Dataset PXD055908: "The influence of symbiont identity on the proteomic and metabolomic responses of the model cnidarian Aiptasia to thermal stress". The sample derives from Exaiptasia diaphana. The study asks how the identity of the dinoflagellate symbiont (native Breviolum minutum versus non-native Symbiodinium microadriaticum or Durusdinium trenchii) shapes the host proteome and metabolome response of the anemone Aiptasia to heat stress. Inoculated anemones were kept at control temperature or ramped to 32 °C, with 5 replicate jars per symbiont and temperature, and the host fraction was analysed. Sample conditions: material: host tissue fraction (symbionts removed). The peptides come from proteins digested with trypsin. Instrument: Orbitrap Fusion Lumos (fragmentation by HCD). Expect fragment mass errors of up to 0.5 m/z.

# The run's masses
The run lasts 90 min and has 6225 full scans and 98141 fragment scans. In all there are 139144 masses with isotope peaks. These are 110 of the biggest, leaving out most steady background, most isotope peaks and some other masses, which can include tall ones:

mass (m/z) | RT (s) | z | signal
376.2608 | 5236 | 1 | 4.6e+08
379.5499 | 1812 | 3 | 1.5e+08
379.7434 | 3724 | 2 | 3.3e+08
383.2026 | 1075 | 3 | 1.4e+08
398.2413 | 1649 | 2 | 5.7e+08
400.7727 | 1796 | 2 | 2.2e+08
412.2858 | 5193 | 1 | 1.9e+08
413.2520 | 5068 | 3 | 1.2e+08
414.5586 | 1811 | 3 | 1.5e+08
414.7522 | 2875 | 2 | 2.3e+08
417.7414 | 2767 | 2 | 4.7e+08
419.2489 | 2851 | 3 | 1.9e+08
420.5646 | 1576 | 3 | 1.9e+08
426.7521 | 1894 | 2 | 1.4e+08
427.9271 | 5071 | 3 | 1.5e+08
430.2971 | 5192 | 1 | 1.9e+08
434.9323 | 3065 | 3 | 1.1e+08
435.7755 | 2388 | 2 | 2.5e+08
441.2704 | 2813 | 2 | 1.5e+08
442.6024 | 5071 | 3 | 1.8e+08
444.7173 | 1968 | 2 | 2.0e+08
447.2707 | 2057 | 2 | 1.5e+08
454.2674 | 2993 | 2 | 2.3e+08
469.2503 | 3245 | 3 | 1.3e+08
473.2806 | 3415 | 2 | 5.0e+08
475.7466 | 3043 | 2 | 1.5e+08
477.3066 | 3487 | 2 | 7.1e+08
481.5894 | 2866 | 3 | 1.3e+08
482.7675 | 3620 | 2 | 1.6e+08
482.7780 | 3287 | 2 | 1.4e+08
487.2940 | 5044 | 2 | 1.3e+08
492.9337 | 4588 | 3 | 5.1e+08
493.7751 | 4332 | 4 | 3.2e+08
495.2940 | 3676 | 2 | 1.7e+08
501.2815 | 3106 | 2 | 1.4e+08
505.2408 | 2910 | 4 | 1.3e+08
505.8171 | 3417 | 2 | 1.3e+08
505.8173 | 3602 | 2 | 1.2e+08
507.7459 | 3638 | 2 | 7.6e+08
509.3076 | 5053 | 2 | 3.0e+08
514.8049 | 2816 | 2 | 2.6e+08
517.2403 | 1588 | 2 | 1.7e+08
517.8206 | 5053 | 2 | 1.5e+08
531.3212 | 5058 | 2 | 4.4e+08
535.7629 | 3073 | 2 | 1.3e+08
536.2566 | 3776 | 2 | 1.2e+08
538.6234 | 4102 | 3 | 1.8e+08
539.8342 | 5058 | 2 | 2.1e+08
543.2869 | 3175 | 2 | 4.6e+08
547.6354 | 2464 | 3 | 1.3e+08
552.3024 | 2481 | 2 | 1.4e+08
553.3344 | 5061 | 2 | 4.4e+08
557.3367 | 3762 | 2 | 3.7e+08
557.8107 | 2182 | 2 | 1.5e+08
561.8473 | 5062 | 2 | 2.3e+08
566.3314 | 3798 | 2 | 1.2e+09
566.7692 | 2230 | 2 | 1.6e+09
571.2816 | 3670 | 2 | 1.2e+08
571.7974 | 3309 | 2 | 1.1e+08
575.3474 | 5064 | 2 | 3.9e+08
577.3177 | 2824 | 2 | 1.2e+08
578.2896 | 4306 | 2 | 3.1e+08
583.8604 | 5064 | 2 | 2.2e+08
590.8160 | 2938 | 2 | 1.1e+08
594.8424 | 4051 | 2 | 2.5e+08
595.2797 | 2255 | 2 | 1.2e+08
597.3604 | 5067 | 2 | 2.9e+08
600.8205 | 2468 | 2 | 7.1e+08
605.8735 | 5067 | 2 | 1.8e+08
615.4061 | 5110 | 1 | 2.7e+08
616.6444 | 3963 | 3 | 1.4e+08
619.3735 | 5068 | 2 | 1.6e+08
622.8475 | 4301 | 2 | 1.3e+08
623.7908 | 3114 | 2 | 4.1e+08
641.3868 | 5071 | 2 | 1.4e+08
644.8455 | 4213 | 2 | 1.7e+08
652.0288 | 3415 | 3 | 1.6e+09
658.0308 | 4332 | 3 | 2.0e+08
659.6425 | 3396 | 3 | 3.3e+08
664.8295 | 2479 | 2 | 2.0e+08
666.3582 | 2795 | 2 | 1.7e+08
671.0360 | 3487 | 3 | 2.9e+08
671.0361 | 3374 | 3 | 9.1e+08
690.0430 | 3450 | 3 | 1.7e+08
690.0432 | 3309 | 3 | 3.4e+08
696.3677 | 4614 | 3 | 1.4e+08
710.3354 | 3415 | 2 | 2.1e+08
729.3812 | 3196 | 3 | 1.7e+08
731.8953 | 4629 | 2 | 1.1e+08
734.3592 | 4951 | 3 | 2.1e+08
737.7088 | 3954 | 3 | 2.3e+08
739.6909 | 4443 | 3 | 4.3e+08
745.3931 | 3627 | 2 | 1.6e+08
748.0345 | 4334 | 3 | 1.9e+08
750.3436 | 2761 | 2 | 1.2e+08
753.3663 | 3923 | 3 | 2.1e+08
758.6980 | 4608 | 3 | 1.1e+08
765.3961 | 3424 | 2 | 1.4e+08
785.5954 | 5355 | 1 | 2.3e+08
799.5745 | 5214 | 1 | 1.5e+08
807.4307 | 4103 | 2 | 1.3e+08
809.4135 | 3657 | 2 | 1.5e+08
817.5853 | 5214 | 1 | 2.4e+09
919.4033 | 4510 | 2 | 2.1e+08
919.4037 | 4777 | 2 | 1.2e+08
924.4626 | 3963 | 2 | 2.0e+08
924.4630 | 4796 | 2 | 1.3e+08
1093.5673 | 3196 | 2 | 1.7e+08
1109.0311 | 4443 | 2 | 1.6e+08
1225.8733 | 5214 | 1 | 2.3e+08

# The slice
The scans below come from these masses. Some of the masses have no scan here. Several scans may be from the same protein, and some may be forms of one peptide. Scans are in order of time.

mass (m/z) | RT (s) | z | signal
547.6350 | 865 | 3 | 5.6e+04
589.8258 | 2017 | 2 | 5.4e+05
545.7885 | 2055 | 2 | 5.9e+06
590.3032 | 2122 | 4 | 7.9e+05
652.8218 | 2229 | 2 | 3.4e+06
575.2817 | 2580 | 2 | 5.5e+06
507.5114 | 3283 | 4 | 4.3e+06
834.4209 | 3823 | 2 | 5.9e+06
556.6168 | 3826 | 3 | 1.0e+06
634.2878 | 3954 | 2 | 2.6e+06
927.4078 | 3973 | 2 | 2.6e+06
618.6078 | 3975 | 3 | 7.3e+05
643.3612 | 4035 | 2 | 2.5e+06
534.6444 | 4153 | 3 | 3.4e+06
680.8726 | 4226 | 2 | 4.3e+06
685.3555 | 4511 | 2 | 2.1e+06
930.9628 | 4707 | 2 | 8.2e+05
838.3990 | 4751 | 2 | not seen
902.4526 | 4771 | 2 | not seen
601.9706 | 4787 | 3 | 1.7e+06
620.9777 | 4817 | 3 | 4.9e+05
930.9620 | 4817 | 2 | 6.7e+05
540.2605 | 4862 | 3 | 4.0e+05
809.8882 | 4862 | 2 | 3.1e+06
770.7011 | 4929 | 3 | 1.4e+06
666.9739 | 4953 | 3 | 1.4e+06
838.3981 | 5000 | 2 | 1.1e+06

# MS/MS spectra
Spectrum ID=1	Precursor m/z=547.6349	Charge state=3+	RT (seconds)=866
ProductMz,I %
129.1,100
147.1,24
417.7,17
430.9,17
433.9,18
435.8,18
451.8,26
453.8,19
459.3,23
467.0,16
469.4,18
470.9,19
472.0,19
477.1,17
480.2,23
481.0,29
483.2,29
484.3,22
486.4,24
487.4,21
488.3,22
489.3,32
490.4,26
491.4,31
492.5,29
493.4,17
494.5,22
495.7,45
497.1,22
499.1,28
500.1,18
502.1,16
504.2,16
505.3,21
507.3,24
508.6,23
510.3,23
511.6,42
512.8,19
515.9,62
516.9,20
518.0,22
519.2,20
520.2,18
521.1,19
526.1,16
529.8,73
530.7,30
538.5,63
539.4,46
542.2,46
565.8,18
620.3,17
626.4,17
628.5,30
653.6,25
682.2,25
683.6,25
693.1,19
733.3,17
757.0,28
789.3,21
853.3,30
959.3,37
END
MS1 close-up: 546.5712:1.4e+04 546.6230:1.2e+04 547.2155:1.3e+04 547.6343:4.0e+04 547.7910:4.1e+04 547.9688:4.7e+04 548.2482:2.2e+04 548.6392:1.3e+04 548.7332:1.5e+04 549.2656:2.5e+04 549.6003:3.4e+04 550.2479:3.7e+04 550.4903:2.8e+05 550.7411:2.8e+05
Putative IDs: {"KKEPAKPEITEQDK": "99%"}
Source protein: Charged multivesicular body protein 6 (A0A913X7Y2)
What each peak is:
b2^2 or y1-H2O	129.1
y1	147.1
y8^2	480.2
b4	483.2
y4-NH3 or b9-H2O^2	502.1
b9^2	511.6
y5	620.3
b11^2	626.4
y11^2	628.5
b6	682.2
y12^2	693.1
y6	733.3
y13^2	757.0
y8	959.3

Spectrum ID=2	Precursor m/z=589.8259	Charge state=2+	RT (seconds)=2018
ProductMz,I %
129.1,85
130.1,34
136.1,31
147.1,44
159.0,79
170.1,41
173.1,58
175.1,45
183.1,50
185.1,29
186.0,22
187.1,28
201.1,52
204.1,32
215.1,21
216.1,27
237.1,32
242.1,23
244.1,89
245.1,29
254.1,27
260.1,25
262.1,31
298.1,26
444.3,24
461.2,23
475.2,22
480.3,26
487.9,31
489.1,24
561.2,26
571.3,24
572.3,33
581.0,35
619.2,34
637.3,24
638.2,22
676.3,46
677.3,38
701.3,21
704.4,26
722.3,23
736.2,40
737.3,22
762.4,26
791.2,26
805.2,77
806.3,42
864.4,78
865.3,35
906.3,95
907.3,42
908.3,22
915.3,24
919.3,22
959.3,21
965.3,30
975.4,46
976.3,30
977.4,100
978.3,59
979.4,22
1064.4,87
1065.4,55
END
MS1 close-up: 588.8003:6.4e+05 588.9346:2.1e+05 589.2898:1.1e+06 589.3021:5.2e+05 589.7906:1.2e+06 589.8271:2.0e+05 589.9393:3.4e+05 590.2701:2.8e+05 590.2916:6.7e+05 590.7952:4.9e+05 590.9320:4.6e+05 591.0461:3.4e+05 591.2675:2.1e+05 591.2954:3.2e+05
Putative IDs: {"KGSSDPYAIIK": "99%"}
Source protein: Uncharacterized protein (A0A913XK37)
What each peak is:
y1-H2O	129.1
imm. Y	136.1
y1	147.1
y2-H2O	242.1
y2	260.1
y4	444.3
b5	475.2
b6	572.3
precursor-H2O^2	581.0
y6	704.4
y8	906.3
y8 13C	907.3
b9	919.3

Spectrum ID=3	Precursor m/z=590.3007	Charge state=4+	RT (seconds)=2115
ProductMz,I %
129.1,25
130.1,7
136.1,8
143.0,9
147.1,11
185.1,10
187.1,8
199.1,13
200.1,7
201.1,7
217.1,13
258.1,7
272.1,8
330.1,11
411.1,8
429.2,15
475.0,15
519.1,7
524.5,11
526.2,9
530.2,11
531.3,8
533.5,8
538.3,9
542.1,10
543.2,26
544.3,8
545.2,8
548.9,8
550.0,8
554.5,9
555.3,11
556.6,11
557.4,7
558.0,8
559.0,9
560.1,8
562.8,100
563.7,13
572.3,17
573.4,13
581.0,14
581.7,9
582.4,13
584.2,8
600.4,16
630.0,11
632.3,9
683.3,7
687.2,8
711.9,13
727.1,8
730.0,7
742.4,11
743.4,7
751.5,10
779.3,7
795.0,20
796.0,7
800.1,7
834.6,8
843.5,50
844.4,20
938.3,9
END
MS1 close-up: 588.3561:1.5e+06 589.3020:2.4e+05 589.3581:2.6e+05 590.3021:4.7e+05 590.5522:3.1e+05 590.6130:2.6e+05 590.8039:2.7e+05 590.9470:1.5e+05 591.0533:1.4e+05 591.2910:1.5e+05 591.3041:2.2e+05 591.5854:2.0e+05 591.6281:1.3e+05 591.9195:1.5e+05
Putative IDs: {"ETSELIPSQDGKEGESKPTAVR": "90%"}
Source protein: Uncharacterized protein (A0A913XK37)
What each peak is:
y5-NH3	526.2
y5	543.2
y5 13C	544.3
y16^3	562.8
y12^2	630.0
a7 or y14-H2O^2	742.4
y14^2	751.5
y15^2	795.0
y16^2	843.5

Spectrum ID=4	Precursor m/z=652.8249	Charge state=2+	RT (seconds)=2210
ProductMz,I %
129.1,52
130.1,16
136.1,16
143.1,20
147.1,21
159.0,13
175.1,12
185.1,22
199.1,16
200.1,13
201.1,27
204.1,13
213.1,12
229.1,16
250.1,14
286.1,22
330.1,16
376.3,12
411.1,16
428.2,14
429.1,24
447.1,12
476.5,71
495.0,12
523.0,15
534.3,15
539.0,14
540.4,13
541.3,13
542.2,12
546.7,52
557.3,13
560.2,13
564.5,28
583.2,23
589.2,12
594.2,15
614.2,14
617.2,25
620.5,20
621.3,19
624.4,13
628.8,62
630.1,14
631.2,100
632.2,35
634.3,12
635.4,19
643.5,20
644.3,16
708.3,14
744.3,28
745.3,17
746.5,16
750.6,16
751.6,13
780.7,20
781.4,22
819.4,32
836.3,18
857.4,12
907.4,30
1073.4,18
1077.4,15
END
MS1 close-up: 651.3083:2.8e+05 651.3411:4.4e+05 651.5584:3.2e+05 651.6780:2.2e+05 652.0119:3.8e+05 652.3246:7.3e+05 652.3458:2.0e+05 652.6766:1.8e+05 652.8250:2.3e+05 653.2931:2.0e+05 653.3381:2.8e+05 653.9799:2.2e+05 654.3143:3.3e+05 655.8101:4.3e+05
Putative IDs: {"ETSELIPSQDGK picked at isotope +1": "99%"}
Source protein: Uncharacterized protein (A0A913XK37)
What each peak is:
y1-H2O	129.1
y1	147.1
y2	204.1
b2-H2O	213.1
b4 or y4	447.1
y5	534.3
b5	560.2
y6-NH3	614.2
y6	631.2
y6 13C	632.2
precursor-H2O^2	643.5
y7	744.3
y7 13C	745.3
y8 or b8	857.4
y10	1073.4

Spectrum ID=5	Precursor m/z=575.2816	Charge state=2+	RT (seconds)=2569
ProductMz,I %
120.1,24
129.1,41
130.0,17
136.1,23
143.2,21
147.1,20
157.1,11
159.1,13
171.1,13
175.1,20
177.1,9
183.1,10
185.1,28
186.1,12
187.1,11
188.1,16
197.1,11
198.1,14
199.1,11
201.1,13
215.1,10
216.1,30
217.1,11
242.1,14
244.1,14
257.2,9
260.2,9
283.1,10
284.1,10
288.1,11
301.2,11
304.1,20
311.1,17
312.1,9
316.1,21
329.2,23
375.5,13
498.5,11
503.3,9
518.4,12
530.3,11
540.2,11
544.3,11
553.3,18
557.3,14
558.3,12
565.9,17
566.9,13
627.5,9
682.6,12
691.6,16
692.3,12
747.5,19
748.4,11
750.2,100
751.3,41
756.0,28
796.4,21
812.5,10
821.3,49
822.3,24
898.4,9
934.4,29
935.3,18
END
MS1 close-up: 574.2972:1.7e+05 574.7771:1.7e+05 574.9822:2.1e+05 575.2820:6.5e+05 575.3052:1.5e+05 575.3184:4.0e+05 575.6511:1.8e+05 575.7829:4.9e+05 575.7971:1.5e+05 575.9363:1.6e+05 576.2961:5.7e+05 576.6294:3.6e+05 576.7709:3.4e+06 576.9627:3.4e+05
Putative IDs: {"NTLAPSFDER": "99%"}
Source protein: Uncharacterized protein (A0A913XK37)
What each peak is:
imm. F	120.1
y1-H2O	157.1
y1	175.1
a2	188.1
b2-H2O	198.1
b2	216.1
a3	301.2
y2	304.1
b3-H2O	311.1
b3	329.2
y9^2	518.4
y6	750.2
y6 13C	751.3
y7	821.3
y7 13C	822.3
y8	934.4
y8 13C	935.3

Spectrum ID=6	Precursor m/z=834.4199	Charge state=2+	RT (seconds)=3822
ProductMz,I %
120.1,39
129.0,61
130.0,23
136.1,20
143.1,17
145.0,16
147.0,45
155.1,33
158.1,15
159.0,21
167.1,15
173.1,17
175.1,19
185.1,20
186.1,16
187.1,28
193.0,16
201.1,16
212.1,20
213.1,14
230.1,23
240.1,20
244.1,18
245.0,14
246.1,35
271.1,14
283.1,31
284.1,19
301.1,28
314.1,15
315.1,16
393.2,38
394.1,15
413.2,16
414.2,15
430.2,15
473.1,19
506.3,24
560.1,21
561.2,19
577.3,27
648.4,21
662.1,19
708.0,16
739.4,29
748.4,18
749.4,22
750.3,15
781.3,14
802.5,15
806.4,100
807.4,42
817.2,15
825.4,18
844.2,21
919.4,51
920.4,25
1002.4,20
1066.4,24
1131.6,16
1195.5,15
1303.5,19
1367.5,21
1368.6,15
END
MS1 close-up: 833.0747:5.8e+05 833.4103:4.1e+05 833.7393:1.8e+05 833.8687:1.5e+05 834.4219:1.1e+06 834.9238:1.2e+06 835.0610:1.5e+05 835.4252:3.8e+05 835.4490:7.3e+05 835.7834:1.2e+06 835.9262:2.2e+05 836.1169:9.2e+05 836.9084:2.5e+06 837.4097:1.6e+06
Putative IDs: {"ATQGDEM[+15.9949]LGTAALFVK": "99%"}
Source protein: Uncharacterized protein (A0A913XK37)
What each peak is:
imm. F	120.1
y1-H2O	129.0
a2	145.0
y1	147.0
b2-H2O	155.1
b2	173.1
y2	246.1
b3-H2O	283.1
b3	301.1
y3	393.2
b5	473.1
y4	506.3
y5	577.3
y6	648.4
y14^2	748.4
y7	749.4
y8	806.4
y8 13C	807.4
precursor-H2O^2	825.4
b8-H2O	844.2
y9	919.4
y9 13C	920.4
b10-H2O	1002.4
y10	1066.4
y11	1195.5
y13	1367.5
y13 13C	1368.6

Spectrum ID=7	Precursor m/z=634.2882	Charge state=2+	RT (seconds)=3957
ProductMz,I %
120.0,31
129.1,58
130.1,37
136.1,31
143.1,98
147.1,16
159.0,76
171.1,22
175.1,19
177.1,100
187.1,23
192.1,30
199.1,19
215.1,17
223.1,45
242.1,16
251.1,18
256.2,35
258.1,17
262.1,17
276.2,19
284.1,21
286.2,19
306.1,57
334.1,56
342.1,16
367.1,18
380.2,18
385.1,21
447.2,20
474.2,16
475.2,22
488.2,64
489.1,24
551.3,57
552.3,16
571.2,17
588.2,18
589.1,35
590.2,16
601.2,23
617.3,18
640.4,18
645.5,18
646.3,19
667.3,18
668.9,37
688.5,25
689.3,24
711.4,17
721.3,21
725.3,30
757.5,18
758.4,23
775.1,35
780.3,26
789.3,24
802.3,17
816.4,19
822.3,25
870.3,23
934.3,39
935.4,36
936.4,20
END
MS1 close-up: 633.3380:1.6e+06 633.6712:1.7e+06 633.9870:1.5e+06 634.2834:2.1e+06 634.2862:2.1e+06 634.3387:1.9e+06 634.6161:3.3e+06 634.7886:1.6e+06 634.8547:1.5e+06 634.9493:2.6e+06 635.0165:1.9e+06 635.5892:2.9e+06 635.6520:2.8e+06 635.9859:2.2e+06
Putative IDs: {"[+57.0215]-FEWM[+15.9949]IPEDK": "45%", "FE[+57.0215]WM[+15.9949]IPEDK": "15%"}
Localization is not certain.
Source protein: Uncharacterized protein (A0A913XK37), if the peptide is right
What each peak is, assuming the first:
imm. F	120.0
y1-H2O	129.1
y1	147.1
imm. W	159.0
a1	177.1
y2	262.1
a2	306.1
b2	334.1
y4	488.2
y4 13C	489.1
y5	601.2
b4	667.3
b5	780.3
y7	934.3

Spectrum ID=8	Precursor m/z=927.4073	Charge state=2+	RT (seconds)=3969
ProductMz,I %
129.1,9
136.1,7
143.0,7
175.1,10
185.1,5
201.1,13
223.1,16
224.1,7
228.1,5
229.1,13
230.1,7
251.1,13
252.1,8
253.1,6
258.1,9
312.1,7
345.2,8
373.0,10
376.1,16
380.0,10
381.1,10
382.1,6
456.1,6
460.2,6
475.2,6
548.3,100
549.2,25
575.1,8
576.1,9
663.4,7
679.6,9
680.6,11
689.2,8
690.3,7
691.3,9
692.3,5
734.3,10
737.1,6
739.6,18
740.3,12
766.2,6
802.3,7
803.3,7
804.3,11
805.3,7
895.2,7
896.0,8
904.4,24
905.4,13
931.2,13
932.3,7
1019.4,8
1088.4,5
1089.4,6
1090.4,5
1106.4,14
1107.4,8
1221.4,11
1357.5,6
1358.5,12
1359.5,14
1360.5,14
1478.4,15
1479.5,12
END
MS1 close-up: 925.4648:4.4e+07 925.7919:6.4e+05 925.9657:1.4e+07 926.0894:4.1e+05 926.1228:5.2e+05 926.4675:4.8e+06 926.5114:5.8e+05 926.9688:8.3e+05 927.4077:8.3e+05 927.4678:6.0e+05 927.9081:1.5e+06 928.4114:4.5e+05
Putative IDs: {"DLM[+15.9949]PC[+57.0215]DSDGLADPYIR": "99%"}
Source protein: Uncharacterized protein (A0A913XK37)
What each peak is:
imm. Y	136.1
y1	175.1
a2	201.1
b2	229.1
b3	376.1
b4-NH3	456.1
y4	548.3
y4 13C	549.2
y5	663.4
y12^2	691.3
y6	734.3
y13^2	739.6
y14-H2O^2	804.3
y8	904.4
y8 13C	905.4
y9	1019.4
y10-NH3	1089.4
y10	1106.4
y10 13C	1107.4
y11	1221.4

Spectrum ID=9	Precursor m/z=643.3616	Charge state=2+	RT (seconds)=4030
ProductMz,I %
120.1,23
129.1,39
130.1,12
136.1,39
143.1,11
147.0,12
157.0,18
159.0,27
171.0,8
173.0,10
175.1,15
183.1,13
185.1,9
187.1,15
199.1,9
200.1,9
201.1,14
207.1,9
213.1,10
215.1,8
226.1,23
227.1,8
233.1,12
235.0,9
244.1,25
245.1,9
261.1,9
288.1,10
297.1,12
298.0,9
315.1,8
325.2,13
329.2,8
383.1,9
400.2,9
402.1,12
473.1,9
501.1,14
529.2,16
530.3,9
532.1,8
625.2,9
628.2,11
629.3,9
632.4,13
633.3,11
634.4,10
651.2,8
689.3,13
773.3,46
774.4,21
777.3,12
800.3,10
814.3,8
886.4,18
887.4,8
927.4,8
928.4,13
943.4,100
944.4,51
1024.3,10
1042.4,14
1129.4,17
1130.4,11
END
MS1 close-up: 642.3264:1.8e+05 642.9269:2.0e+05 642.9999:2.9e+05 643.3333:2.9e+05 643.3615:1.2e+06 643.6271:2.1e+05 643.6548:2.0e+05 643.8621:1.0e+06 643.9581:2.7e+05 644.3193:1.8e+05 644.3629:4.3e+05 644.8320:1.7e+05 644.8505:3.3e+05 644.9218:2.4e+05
Putative IDs: {"GVSVGIEDLQLR": "99%"}
Source protein: Uncharacterized protein (A0A913XK37)
What each peak is:
a2	129.1
b2	157.0
y1	175.1
b3-H2O	226.1
b3	244.1
y2	288.1
a4	315.1
b4-H2O	325.2
b5	400.2
y4	529.2
y6	773.3
y6 13C	774.4
y7	886.4
y7 13C	887.4
y8	943.4
y8 13C	944.4
y9	1042.4
y10	1129.4
y10 13C	1130.4

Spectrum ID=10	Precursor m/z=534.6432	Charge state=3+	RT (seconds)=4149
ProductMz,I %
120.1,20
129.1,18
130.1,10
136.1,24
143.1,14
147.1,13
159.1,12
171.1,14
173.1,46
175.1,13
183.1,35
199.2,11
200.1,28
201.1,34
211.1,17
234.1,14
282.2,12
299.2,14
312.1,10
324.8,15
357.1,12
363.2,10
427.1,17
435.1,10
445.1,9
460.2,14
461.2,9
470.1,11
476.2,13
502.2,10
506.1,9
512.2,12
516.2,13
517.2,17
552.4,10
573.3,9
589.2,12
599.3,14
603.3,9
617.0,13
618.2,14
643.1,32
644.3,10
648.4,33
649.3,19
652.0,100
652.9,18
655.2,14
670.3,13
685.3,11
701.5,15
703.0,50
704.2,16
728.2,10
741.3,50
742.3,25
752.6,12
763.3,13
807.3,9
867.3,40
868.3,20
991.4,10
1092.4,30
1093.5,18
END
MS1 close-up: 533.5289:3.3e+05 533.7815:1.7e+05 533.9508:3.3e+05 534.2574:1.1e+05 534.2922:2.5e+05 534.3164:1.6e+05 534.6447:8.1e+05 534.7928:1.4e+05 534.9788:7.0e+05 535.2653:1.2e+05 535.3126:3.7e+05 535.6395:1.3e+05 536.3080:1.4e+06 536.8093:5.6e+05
Putative IDs: {"ISVPLTDIDPYKLK": "99%"}
Source protein: Uncharacterized protein (A0A913XK37)
What each peak is:
y1-H2O	129.1
imm. Y	136.1
y1	147.1
a2	173.1
b2-H2O	183.1
b2	201.1
b3-H2O	282.2
y5^2	324.8
y11^3	435.1
y10^2	603.3
y5	648.4
y11^2	652.0
y12^2	701.5
b13^2	728.2
y6	763.3
y8	991.4
y9	1092.4
y9 13C	1093.5

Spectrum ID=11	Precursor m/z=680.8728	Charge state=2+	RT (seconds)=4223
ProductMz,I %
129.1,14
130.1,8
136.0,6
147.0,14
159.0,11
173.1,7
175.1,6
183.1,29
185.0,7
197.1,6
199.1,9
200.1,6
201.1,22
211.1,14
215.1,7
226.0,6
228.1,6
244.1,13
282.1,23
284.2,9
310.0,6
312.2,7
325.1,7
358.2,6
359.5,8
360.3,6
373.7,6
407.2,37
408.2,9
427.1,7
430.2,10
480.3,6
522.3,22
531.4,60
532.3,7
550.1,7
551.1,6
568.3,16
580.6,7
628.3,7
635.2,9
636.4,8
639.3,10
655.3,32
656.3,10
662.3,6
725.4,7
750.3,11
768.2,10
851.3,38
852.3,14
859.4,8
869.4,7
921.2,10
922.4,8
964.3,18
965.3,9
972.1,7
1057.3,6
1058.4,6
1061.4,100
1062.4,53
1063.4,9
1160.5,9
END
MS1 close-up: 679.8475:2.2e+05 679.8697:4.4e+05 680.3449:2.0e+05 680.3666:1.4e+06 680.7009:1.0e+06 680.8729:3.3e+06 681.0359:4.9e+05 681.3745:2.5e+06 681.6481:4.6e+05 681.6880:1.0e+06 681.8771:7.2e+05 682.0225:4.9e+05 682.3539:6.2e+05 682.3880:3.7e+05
Against scan 10, this peptide measures about 241.18 Da lighter. The peaks in common include that scan's b2 and y1. Moved by the same mass, divided by the ion's charge: that scan's y5 to 407.2 (y3 here), y6 to 522.3 (y4 here), y8 to 750.3 (y6 here), y9 to 851.3 (y7 here), y11^2 to 531.4 (y9^2 here).
Putative IDs: {"ISVPLTDIDPYK": "99%"}
Source protein: Uncharacterized protein (A0A913XK37)
What each peak is:
y1-H2O	129.1
imm. Y	136.0
y1	147.0
a2	173.1
b2-H2O	183.1
b2	201.1
b3-H2O	282.1
y2	310.0
y3	407.2
y3 13C	408.2
y4	522.3
y9^2	531.4
y5	635.2
y6	750.3
y7	851.3
y7 13C	852.3
y8	964.3
y8 13C	965.3
y9	1061.4
y9 13C	1062.4
y10	1160.5

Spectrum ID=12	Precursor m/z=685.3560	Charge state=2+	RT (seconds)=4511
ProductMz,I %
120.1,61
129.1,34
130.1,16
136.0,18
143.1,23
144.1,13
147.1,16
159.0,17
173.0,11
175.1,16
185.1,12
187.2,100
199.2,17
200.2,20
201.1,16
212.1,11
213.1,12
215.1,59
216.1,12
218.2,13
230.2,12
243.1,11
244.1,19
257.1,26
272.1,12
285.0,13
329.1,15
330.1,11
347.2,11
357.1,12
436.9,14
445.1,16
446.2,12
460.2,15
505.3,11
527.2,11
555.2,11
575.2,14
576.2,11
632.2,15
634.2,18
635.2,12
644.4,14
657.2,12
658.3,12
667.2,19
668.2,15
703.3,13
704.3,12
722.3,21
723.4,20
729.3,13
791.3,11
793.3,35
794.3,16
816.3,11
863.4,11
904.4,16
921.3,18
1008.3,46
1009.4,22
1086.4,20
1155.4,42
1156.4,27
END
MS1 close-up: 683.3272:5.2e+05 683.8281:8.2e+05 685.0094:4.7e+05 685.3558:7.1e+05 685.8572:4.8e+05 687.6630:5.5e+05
Putative IDs: {"TLFSQAFDLEAK": "99%"}
Source protein: Phosphodiesterase (A0A913XJ90)
What each peak is:
imm. F	120.1
y1-H2O	129.1
y1	147.1
a2	187.2
b2	215.1
y2	218.2
y3-H2O	329.1
y3	347.2
y4	460.2
y5	575.2
y6	722.3
y7	793.3
y7 13C	794.3
y8-NH3	904.4
y8	921.3
y9	1008.3
y9 13C	1009.4
y10	1155.4
y10 13C	1156.4

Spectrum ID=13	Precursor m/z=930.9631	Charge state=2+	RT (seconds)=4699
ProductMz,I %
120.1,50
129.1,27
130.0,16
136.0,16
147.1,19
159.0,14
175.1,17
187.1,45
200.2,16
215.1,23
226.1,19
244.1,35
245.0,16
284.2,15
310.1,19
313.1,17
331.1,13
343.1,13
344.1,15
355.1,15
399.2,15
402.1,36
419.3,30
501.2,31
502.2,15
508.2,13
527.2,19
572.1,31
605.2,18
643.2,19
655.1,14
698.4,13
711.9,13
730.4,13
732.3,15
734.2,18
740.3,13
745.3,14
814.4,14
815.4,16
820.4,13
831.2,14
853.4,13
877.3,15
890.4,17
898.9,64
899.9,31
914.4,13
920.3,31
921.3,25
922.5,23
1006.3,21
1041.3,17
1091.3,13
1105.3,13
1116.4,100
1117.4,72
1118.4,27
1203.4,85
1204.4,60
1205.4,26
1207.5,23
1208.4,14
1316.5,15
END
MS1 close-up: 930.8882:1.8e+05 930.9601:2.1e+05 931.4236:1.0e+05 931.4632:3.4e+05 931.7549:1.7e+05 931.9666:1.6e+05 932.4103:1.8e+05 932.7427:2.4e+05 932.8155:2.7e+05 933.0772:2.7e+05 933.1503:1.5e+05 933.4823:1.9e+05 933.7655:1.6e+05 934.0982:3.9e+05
Putative IDs: {"TIQDSISPVWEE[+57.0215]PFR": "70%", "TIQDSISPVWE[+57.0215]EPFR": "5%"}
Localization is not certain.
Source protein: Uncharacterized protein (A0A913XK37), if the peptide is right
What each peak is, assuming the first:
imm. F	120.1
imm. W	159.0
y1	175.1
a2	187.1
b2	215.1
b3	343.1
y3-NH3	402.1
y3	419.3
b5-H2O	527.2
y4	605.2
y5	734.2
b7	745.3
y6	920.3
y8	1116.4
y8 13C	1117.4
y9	1203.4
y9 13C	1204.4
y10	1316.5

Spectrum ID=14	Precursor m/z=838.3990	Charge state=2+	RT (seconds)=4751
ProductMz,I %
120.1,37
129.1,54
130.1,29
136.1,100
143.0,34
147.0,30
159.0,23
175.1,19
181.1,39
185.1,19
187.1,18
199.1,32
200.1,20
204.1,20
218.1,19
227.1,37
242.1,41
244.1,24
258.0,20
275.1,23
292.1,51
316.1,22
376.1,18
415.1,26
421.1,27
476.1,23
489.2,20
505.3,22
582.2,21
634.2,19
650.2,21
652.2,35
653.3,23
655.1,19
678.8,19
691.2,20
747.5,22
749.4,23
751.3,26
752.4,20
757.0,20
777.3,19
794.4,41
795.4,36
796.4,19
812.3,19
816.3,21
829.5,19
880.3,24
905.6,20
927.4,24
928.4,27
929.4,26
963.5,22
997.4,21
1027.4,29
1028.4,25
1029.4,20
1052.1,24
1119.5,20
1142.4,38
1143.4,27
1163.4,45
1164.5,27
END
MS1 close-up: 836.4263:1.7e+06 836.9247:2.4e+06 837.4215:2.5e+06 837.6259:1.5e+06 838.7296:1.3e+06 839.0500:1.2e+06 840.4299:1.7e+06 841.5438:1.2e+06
Putative IDs: {"YQELDFEVFD[+57.0215]SVK": "75%"}
Source protein: Uncharacterized protein (A0A913XK37), if the peptide is right
What each peak is:
imm. F	120.1
y1-H2O	129.1
y1	147.0
b2-NH3	275.1
b2	292.1
y3-NH3	316.1
y6^2	376.1
b3	421.1
y4	505.3
y5-H2O	634.2
y5	652.2
y6	751.3
y12^2	757.0
precursor-H2O^2	829.5
y7	880.3
y8	1027.4
y9	1142.4
y9 13C	1143.4

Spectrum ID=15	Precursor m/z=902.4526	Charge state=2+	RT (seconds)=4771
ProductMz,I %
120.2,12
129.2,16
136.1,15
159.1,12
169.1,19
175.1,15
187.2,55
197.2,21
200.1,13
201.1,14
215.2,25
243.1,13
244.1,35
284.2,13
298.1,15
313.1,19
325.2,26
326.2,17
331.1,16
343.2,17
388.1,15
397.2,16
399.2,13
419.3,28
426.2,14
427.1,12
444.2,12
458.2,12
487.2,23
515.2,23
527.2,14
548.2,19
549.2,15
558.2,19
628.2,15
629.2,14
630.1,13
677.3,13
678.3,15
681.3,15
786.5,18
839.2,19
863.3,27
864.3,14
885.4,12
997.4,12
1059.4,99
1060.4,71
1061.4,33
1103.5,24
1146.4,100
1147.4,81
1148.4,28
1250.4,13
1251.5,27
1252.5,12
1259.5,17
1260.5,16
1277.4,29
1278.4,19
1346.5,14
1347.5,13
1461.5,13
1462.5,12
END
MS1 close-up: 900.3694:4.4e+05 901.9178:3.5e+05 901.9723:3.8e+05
Putative IDs: {"TIQDSISPVWEEPFR": "99%"}
Source protein: Uncharacterized protein (A0A913XK37)
What each peak is:
imm. F	120.2
imm. W	159.1
y1	175.1
a2	187.2
b2-H2O	197.2
b2	215.2
b3-H2O	325.2
b3	343.2
y3	419.3
b4	458.2
b5-H2O	527.2
y4	548.2
y5	677.3
y6	863.3
y6 13C	864.3
y8	1059.4
y8 13C	1060.4
y9	1146.4
y9 13C	1147.4
y10	1259.5
y10 13C	1260.5
y11	1346.5
y11 13C	1347.5
y12	1461.5
y12 13C	1462.5

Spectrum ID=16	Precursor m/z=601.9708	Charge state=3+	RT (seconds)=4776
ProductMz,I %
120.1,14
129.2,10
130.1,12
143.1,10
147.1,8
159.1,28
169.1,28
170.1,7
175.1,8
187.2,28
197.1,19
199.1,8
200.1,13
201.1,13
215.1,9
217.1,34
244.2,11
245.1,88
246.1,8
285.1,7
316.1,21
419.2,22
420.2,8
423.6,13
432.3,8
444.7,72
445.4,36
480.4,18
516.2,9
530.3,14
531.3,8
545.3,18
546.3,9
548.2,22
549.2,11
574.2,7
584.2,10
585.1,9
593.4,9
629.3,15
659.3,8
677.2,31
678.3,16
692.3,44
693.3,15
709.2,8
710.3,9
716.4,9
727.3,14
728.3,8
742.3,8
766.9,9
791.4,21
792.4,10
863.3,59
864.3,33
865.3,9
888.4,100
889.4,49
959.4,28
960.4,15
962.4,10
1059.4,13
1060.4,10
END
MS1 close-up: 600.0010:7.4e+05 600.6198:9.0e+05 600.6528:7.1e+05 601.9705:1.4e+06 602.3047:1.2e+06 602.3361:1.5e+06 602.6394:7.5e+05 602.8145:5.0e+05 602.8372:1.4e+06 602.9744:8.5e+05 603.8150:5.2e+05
Same neutral mass as scan 15, at another charge and at about the same time. Recurring here: that scan's b2, y1, y3, y4, y5, y6 and y8.
Putative IDs: {"TIQDSISPVWEEPFR": "99%"}
Source protein: Uncharacterized protein (A0A913XK37)
What each peak is:
imm. F	120.1
imm. W	159.1
y1	175.1
a2	187.2
b2-H2O	197.1
b2	215.1
y3	419.2
y3 13C	420.2
y6^2	432.3
y8^2 or y4-H2O	530.3
b5	545.3
b5 13C	546.3
y4	548.2
y9^2	574.2
b11^2	629.3
y5-H2O	659.3
y5	677.2
y5 13C	678.3
b7-H2O	727.3
b13^2	742.3
y6	863.3
y6 13C	864.3
y7	962.4
y8	1059.4
y8 13C	1060.4

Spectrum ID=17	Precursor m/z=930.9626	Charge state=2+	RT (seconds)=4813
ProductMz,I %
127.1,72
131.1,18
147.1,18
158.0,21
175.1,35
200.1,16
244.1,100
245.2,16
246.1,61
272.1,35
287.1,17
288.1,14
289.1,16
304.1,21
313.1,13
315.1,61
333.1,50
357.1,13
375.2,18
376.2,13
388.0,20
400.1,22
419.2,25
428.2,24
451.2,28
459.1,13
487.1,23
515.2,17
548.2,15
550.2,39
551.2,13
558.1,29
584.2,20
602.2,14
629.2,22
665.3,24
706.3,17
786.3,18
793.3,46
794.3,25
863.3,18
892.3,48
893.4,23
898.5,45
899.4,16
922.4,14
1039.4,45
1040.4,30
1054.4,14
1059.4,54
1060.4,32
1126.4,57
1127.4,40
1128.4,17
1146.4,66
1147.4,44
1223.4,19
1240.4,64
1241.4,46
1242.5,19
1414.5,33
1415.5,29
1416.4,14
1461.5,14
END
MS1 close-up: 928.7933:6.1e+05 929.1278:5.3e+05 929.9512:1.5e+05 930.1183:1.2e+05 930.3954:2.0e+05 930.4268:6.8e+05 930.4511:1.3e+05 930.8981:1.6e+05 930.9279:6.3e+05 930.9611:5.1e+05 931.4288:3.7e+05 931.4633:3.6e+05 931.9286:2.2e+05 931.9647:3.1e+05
Relative to scan 15, this peptide measures about 57.02 Da heavier. The peaks in common include that scan's y1, y3, y4, y6, y8, y9 and y12. Shifted by that mass: that scan's b2 to 272.1, b3 to 400.1, b4 to 515.2.
Putative IDs: {"[+57.0215]-TIQDSISPVWEEPFR": "70%"}
Source protein: Uncharacterized protein (A0A913XK37), if the peptide is right
What each peak is:
a1	131.1
y1-NH3	158.0
y1	175.1
a2	244.1
b2	272.1
y2-H2O	304.1
b3	400.1
y3	419.2
a4	487.1
b4	515.2
y4	548.2
b5-H2O	584.2
b5	602.2
y6	863.3
y8	1059.4
y8 13C	1060.4
y9	1146.4
y9 13C	1147.4
y12	1461.5

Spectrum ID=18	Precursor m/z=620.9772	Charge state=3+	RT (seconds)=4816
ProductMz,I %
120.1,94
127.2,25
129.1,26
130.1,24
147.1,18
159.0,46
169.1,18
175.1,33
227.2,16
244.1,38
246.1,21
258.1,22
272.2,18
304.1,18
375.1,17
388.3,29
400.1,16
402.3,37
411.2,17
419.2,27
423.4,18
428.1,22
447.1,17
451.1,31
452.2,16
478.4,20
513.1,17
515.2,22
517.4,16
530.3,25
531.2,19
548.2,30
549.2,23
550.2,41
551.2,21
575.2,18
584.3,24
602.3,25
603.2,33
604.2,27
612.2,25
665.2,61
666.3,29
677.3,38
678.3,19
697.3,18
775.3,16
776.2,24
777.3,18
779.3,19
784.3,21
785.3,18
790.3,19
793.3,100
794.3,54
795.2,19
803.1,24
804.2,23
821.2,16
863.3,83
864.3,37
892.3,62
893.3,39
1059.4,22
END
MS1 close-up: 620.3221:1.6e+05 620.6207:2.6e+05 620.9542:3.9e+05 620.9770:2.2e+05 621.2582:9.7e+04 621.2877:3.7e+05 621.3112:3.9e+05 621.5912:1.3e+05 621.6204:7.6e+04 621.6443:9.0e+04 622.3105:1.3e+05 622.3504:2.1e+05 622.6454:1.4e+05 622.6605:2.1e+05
Relative to scan 15, this peptide measures about 57.02 Da heavier. Shared peaks include scan 15's y1, y3, y4, y5, y6 and y8. Shifted by that mass: scan 15's b2 to 272.2, b3 to 400.1, b4 to 515.2.
Putative IDs: {"[+57.0215]-TIQDSISPVWEEPFR": "75%"}
Source protein: Uncharacterized protein (A0A913XK37), if the peptide is right
What each peak is:
imm. F	120.1
y1	175.1
a2	244.1
b2	272.2
y2-H2O	304.1
b3	400.1
y3	419.2
b4	515.2
y8^2 or y4-H2O	530.3
y4	548.2
b5	602.3
y5	677.3
y5 13C	678.3
b6-H2O	697.3
b7-H2O	784.3
y6	863.3
y6 13C	864.3
y8	1059.4

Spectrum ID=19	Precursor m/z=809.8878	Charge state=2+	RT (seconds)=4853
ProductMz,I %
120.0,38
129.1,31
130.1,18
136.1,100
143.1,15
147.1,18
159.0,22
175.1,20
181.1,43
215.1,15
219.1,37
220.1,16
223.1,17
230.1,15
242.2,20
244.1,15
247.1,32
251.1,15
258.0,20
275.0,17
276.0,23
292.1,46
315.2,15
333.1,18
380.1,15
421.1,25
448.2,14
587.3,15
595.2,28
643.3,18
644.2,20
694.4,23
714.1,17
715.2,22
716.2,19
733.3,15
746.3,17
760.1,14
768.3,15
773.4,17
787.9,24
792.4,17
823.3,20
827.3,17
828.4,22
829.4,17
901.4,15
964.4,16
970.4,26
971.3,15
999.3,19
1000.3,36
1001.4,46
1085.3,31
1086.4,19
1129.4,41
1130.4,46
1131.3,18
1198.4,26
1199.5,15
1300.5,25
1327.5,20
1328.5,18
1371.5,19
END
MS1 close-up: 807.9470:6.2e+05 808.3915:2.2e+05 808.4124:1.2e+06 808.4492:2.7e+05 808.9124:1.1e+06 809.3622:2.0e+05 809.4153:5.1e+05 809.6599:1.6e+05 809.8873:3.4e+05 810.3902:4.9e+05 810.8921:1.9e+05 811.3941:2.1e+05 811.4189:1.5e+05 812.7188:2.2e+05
Putative IDs: {"YQELDFEVFDSVK": "99%"}
Source protein: Uncharacterized protein (A0A913XK37)
What each peak is:
imm. F	120.0
y1-H2O	129.1
y1	147.1
b2-NH3	275.0
b2	292.1
y3-H2O	315.2
y3	333.1
b3	421.1
y4	448.2
y5	595.2
y6	694.4
y7	823.3
y8	970.4
y8 13C	971.3
y9	1085.3
y9 13C	1086.4
y10	1198.4
y10 13C	1199.5
y11	1327.5
y11 13C	1328.5

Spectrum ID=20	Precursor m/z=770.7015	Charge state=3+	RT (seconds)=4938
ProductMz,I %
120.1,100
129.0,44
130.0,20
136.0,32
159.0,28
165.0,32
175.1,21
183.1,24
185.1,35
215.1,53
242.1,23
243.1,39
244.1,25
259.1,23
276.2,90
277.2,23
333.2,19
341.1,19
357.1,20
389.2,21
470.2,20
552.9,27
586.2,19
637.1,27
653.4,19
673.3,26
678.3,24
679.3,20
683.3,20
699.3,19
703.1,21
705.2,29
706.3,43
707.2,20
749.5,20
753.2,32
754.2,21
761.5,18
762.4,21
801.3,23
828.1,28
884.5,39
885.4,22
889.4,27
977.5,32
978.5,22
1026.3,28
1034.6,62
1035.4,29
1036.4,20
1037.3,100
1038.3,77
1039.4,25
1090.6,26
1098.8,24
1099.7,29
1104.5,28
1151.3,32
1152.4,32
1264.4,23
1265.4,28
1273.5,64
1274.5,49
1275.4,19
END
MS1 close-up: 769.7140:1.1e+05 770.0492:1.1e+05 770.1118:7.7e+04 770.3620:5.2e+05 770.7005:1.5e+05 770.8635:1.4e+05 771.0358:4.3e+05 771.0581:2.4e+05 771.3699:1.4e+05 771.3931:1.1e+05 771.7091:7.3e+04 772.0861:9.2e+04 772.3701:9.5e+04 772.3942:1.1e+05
Putative IDs: {"IENWLDEHPEFVQSYFTR": "99%"}
Source protein: Phosphodiesterase (A0A913XJ90)
What each peak is:
imm. F	120.1
imm. Y	136.0
imm. W	159.0
y1	175.1
a2	215.1
b2	243.1
y2-NH3	259.1
y2	276.2
b3	357.1
y4	586.2
y10^2	637.1
y5	673.3
y11^2 or b11^2	706.3
y6	801.3
y13^2	828.1
y14^2	884.5
y15^2	977.5
y16^2	1034.6
b8	1037.3
b8 13C	1038.3
y17^2	1098.8
y10	1273.5
y10 13C	1274.5

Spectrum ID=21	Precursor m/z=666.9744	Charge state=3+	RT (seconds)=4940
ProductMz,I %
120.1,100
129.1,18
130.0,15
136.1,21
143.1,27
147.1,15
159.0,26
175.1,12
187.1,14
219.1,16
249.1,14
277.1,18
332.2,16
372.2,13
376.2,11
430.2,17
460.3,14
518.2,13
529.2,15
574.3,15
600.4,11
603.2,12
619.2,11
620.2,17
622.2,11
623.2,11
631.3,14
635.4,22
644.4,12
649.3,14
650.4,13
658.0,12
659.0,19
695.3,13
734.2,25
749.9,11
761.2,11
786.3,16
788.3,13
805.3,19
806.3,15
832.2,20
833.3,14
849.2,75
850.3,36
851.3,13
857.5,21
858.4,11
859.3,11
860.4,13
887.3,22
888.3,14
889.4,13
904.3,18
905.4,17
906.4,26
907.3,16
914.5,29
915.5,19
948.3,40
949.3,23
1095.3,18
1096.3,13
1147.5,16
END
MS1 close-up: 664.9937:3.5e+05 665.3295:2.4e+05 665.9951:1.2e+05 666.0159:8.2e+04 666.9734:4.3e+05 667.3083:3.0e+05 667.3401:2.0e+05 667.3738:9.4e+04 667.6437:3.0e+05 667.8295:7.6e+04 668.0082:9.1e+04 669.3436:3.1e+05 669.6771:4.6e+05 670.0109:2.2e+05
Putative IDs: {"WNEVFEVFVDNC[+57.0215]QGQK": "99%"}
Source protein: Uncharacterized protein (A0A913XK37)
What each peak is:
imm. F	120.1
y1	147.1
imm. W	159.0
y3	332.2
b3	430.2
y4	460.3
b4	529.2
y5-NH3	603.2
y5	620.2
y6	734.2
b12-H2O^2	761.2
b6-NH3	788.3
b6	805.3
y7-NH3	832.2
y7-NH3 13C	833.3
y7	849.2
y7 13C	850.3
b7-NH3	887.3
b7-NH3 13C	888.3
b7	904.3
y8	948.3
y8 13C	949.3
y9	1095.3
y9 13C	1096.3

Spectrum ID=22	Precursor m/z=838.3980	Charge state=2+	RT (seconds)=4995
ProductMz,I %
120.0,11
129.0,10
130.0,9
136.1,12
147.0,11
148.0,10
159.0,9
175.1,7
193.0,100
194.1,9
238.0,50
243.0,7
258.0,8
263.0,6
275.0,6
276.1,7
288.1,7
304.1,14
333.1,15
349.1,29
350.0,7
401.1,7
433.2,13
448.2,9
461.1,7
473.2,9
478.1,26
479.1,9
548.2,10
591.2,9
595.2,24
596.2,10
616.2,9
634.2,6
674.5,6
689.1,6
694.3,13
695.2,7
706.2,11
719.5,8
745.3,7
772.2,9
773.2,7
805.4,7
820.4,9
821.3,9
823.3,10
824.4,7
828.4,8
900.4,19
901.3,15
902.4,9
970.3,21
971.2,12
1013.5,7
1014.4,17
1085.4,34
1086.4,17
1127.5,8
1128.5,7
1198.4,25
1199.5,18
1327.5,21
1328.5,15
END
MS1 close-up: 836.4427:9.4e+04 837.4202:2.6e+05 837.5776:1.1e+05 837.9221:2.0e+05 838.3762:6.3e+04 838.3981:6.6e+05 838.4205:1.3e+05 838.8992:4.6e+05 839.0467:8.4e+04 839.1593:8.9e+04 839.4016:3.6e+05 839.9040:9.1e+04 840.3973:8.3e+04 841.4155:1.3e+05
Against scan 19, this peptide measures about 57.02 Da heavier. Recurring here: scan 19's y4, y5, y6, y7, y8, y9, y10 and y11. Shifted by that mass: that scan's b2 to 349.1, b3 to 478.1.
Putative IDs: {"[+57.0215]-YQELDFEVFDSVK": "70%"}
Source protein: Uncharacterized protein (A0A913XK37), if the peptide is right
What each peak is:
imm. F	120.0
y1-H2O	129.0
imm. Y	136.1
y1	147.0
a1	193.0
y3	333.1
b2	349.1
b2 13C	350.0
y4	448.2
b3-NH3	461.1
b3	478.1
b3 13C	479.1
b4	591.2
y5	595.2
y5 13C	596.2
b5-NH3	689.1
y6	694.3
y6 13C	695.2
b5	706.2
y12-H2O^2	719.5
y7-H2O	805.4
y7	823.3
y8	970.3
y8 13C	971.2
y9	1085.4
y9 13C	1086.4
y10	1198.4
y10 13C	1199.5
y11	1327.5
y11 13C	1328.5

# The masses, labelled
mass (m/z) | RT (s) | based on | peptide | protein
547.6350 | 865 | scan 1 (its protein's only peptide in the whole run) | KKEPAKPEITEQDK | Charged multivesicular body protein 6 (A0A913X7Y2) (rests on one peptide)
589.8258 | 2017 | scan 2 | KGSSDPYAIIK | Uncharacterized protein (A0A913XK37)
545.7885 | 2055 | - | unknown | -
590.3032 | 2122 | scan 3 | ETSELIPSQDGKEGESKPTAVR | Uncharacterized protein (A0A913XK37)
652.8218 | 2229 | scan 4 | ETSELIPSQDGK picked at isotope +1 | Uncharacterized protein (A0A913XK37)
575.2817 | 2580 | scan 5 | NTLAPSFDER | Uncharacterized protein (A0A913XK37)
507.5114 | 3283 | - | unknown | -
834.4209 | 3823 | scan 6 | ATQGDEM[+15.9949]LGTAALFVK | Uncharacterized protein (A0A913XK37)
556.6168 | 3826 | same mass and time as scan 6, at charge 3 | ATQGDEM[+15.9949]LGTAALFVK | Uncharacterized protein (A0A913XK37)
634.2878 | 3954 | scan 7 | [+57.0215]-FEWM[+15.9949]IPEDK (only a guess) | Uncharacterized protein (A0A913XK37), if the peptide is right
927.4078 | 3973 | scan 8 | DLM[+15.9949]PC[+57.0215]DSDGLADPYIR | Uncharacterized protein (A0A913XK37)
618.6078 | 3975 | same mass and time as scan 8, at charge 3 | DLM[+15.9949]PC[+57.0215]DSDGLADPYIR | Uncharacterized protein (A0A913XK37)
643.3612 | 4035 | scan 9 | GVSVGIEDLQLR | Uncharacterized protein (A0A913XK37)
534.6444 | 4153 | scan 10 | ISVPLTDIDPYKLK | Uncharacterized protein (A0A913XK37)
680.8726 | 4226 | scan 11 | ISVPLTDIDPYK | Uncharacterized protein (A0A913XK37)
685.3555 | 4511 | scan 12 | TLFSQAFDLEAK | Phosphodiesterase (A0A913XJ90)
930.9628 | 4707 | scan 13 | TIQDSISPVWEE[+57.0215]PFR (uncertain) | Uncharacterized protein (A0A913XK37), if the peptide is right
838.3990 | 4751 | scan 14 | YQELDFEVFD[+57.0215]SVK (uncertain) | Uncharacterized protein (A0A913XK37), if the peptide is right
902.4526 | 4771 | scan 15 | TIQDSISPVWEEPFR | Uncharacterized protein (A0A913XK37)
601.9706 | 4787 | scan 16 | TIQDSISPVWEEPFR | Uncharacterized protein (A0A913XK37)
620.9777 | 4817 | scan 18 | [+57.0215]-TIQDSISPVWEEPFR (uncertain) | Uncharacterized protein (A0A913XK37), if the peptide is right
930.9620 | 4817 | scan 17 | [+57.0215]-TIQDSISPVWEEPFR (uncertain) | Uncharacterized protein (A0A913XK37), if the peptide is right
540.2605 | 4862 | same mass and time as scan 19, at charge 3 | YQELDFEVFDSVK | Uncharacterized protein (A0A913XK37)
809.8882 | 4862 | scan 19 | YQELDFEVFDSVK | Uncharacterized protein (A0A913XK37)
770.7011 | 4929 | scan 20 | IENWLDEHPEFVQSYFTR | Phosphodiesterase (A0A913XJ90)
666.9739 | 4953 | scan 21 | WNEVFEVFVDNC[+57.0215]QGQK | Uncharacterized protein (A0A913XK37)
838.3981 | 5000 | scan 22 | [+57.0215]-YQELDFEVFDSVK (uncertain) | Uncharacterized protein (A0A913XK37), if the peptide is right

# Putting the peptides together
- Scans 2, 3, 4, 5, 6, 8, 9, 10, 11, 15, 16, 19 and 21: 12 peptides of Uncharacterized protein (A0A913XK37). These scans cover residues 221-232, 300-313, 341-351, 370-385, 454-469, 503-517, 525-537, 605-626, 667-682 and 702-711 of its 773 residues. Scans 7, 13, 14, 17, 18 and 22 may belong here too.
- Scans 12 and 20: 2 peptides of Phosphodiesterase (A0A913XJ90). These scans cover residues 27-44 and 363-374 of its 843 residues.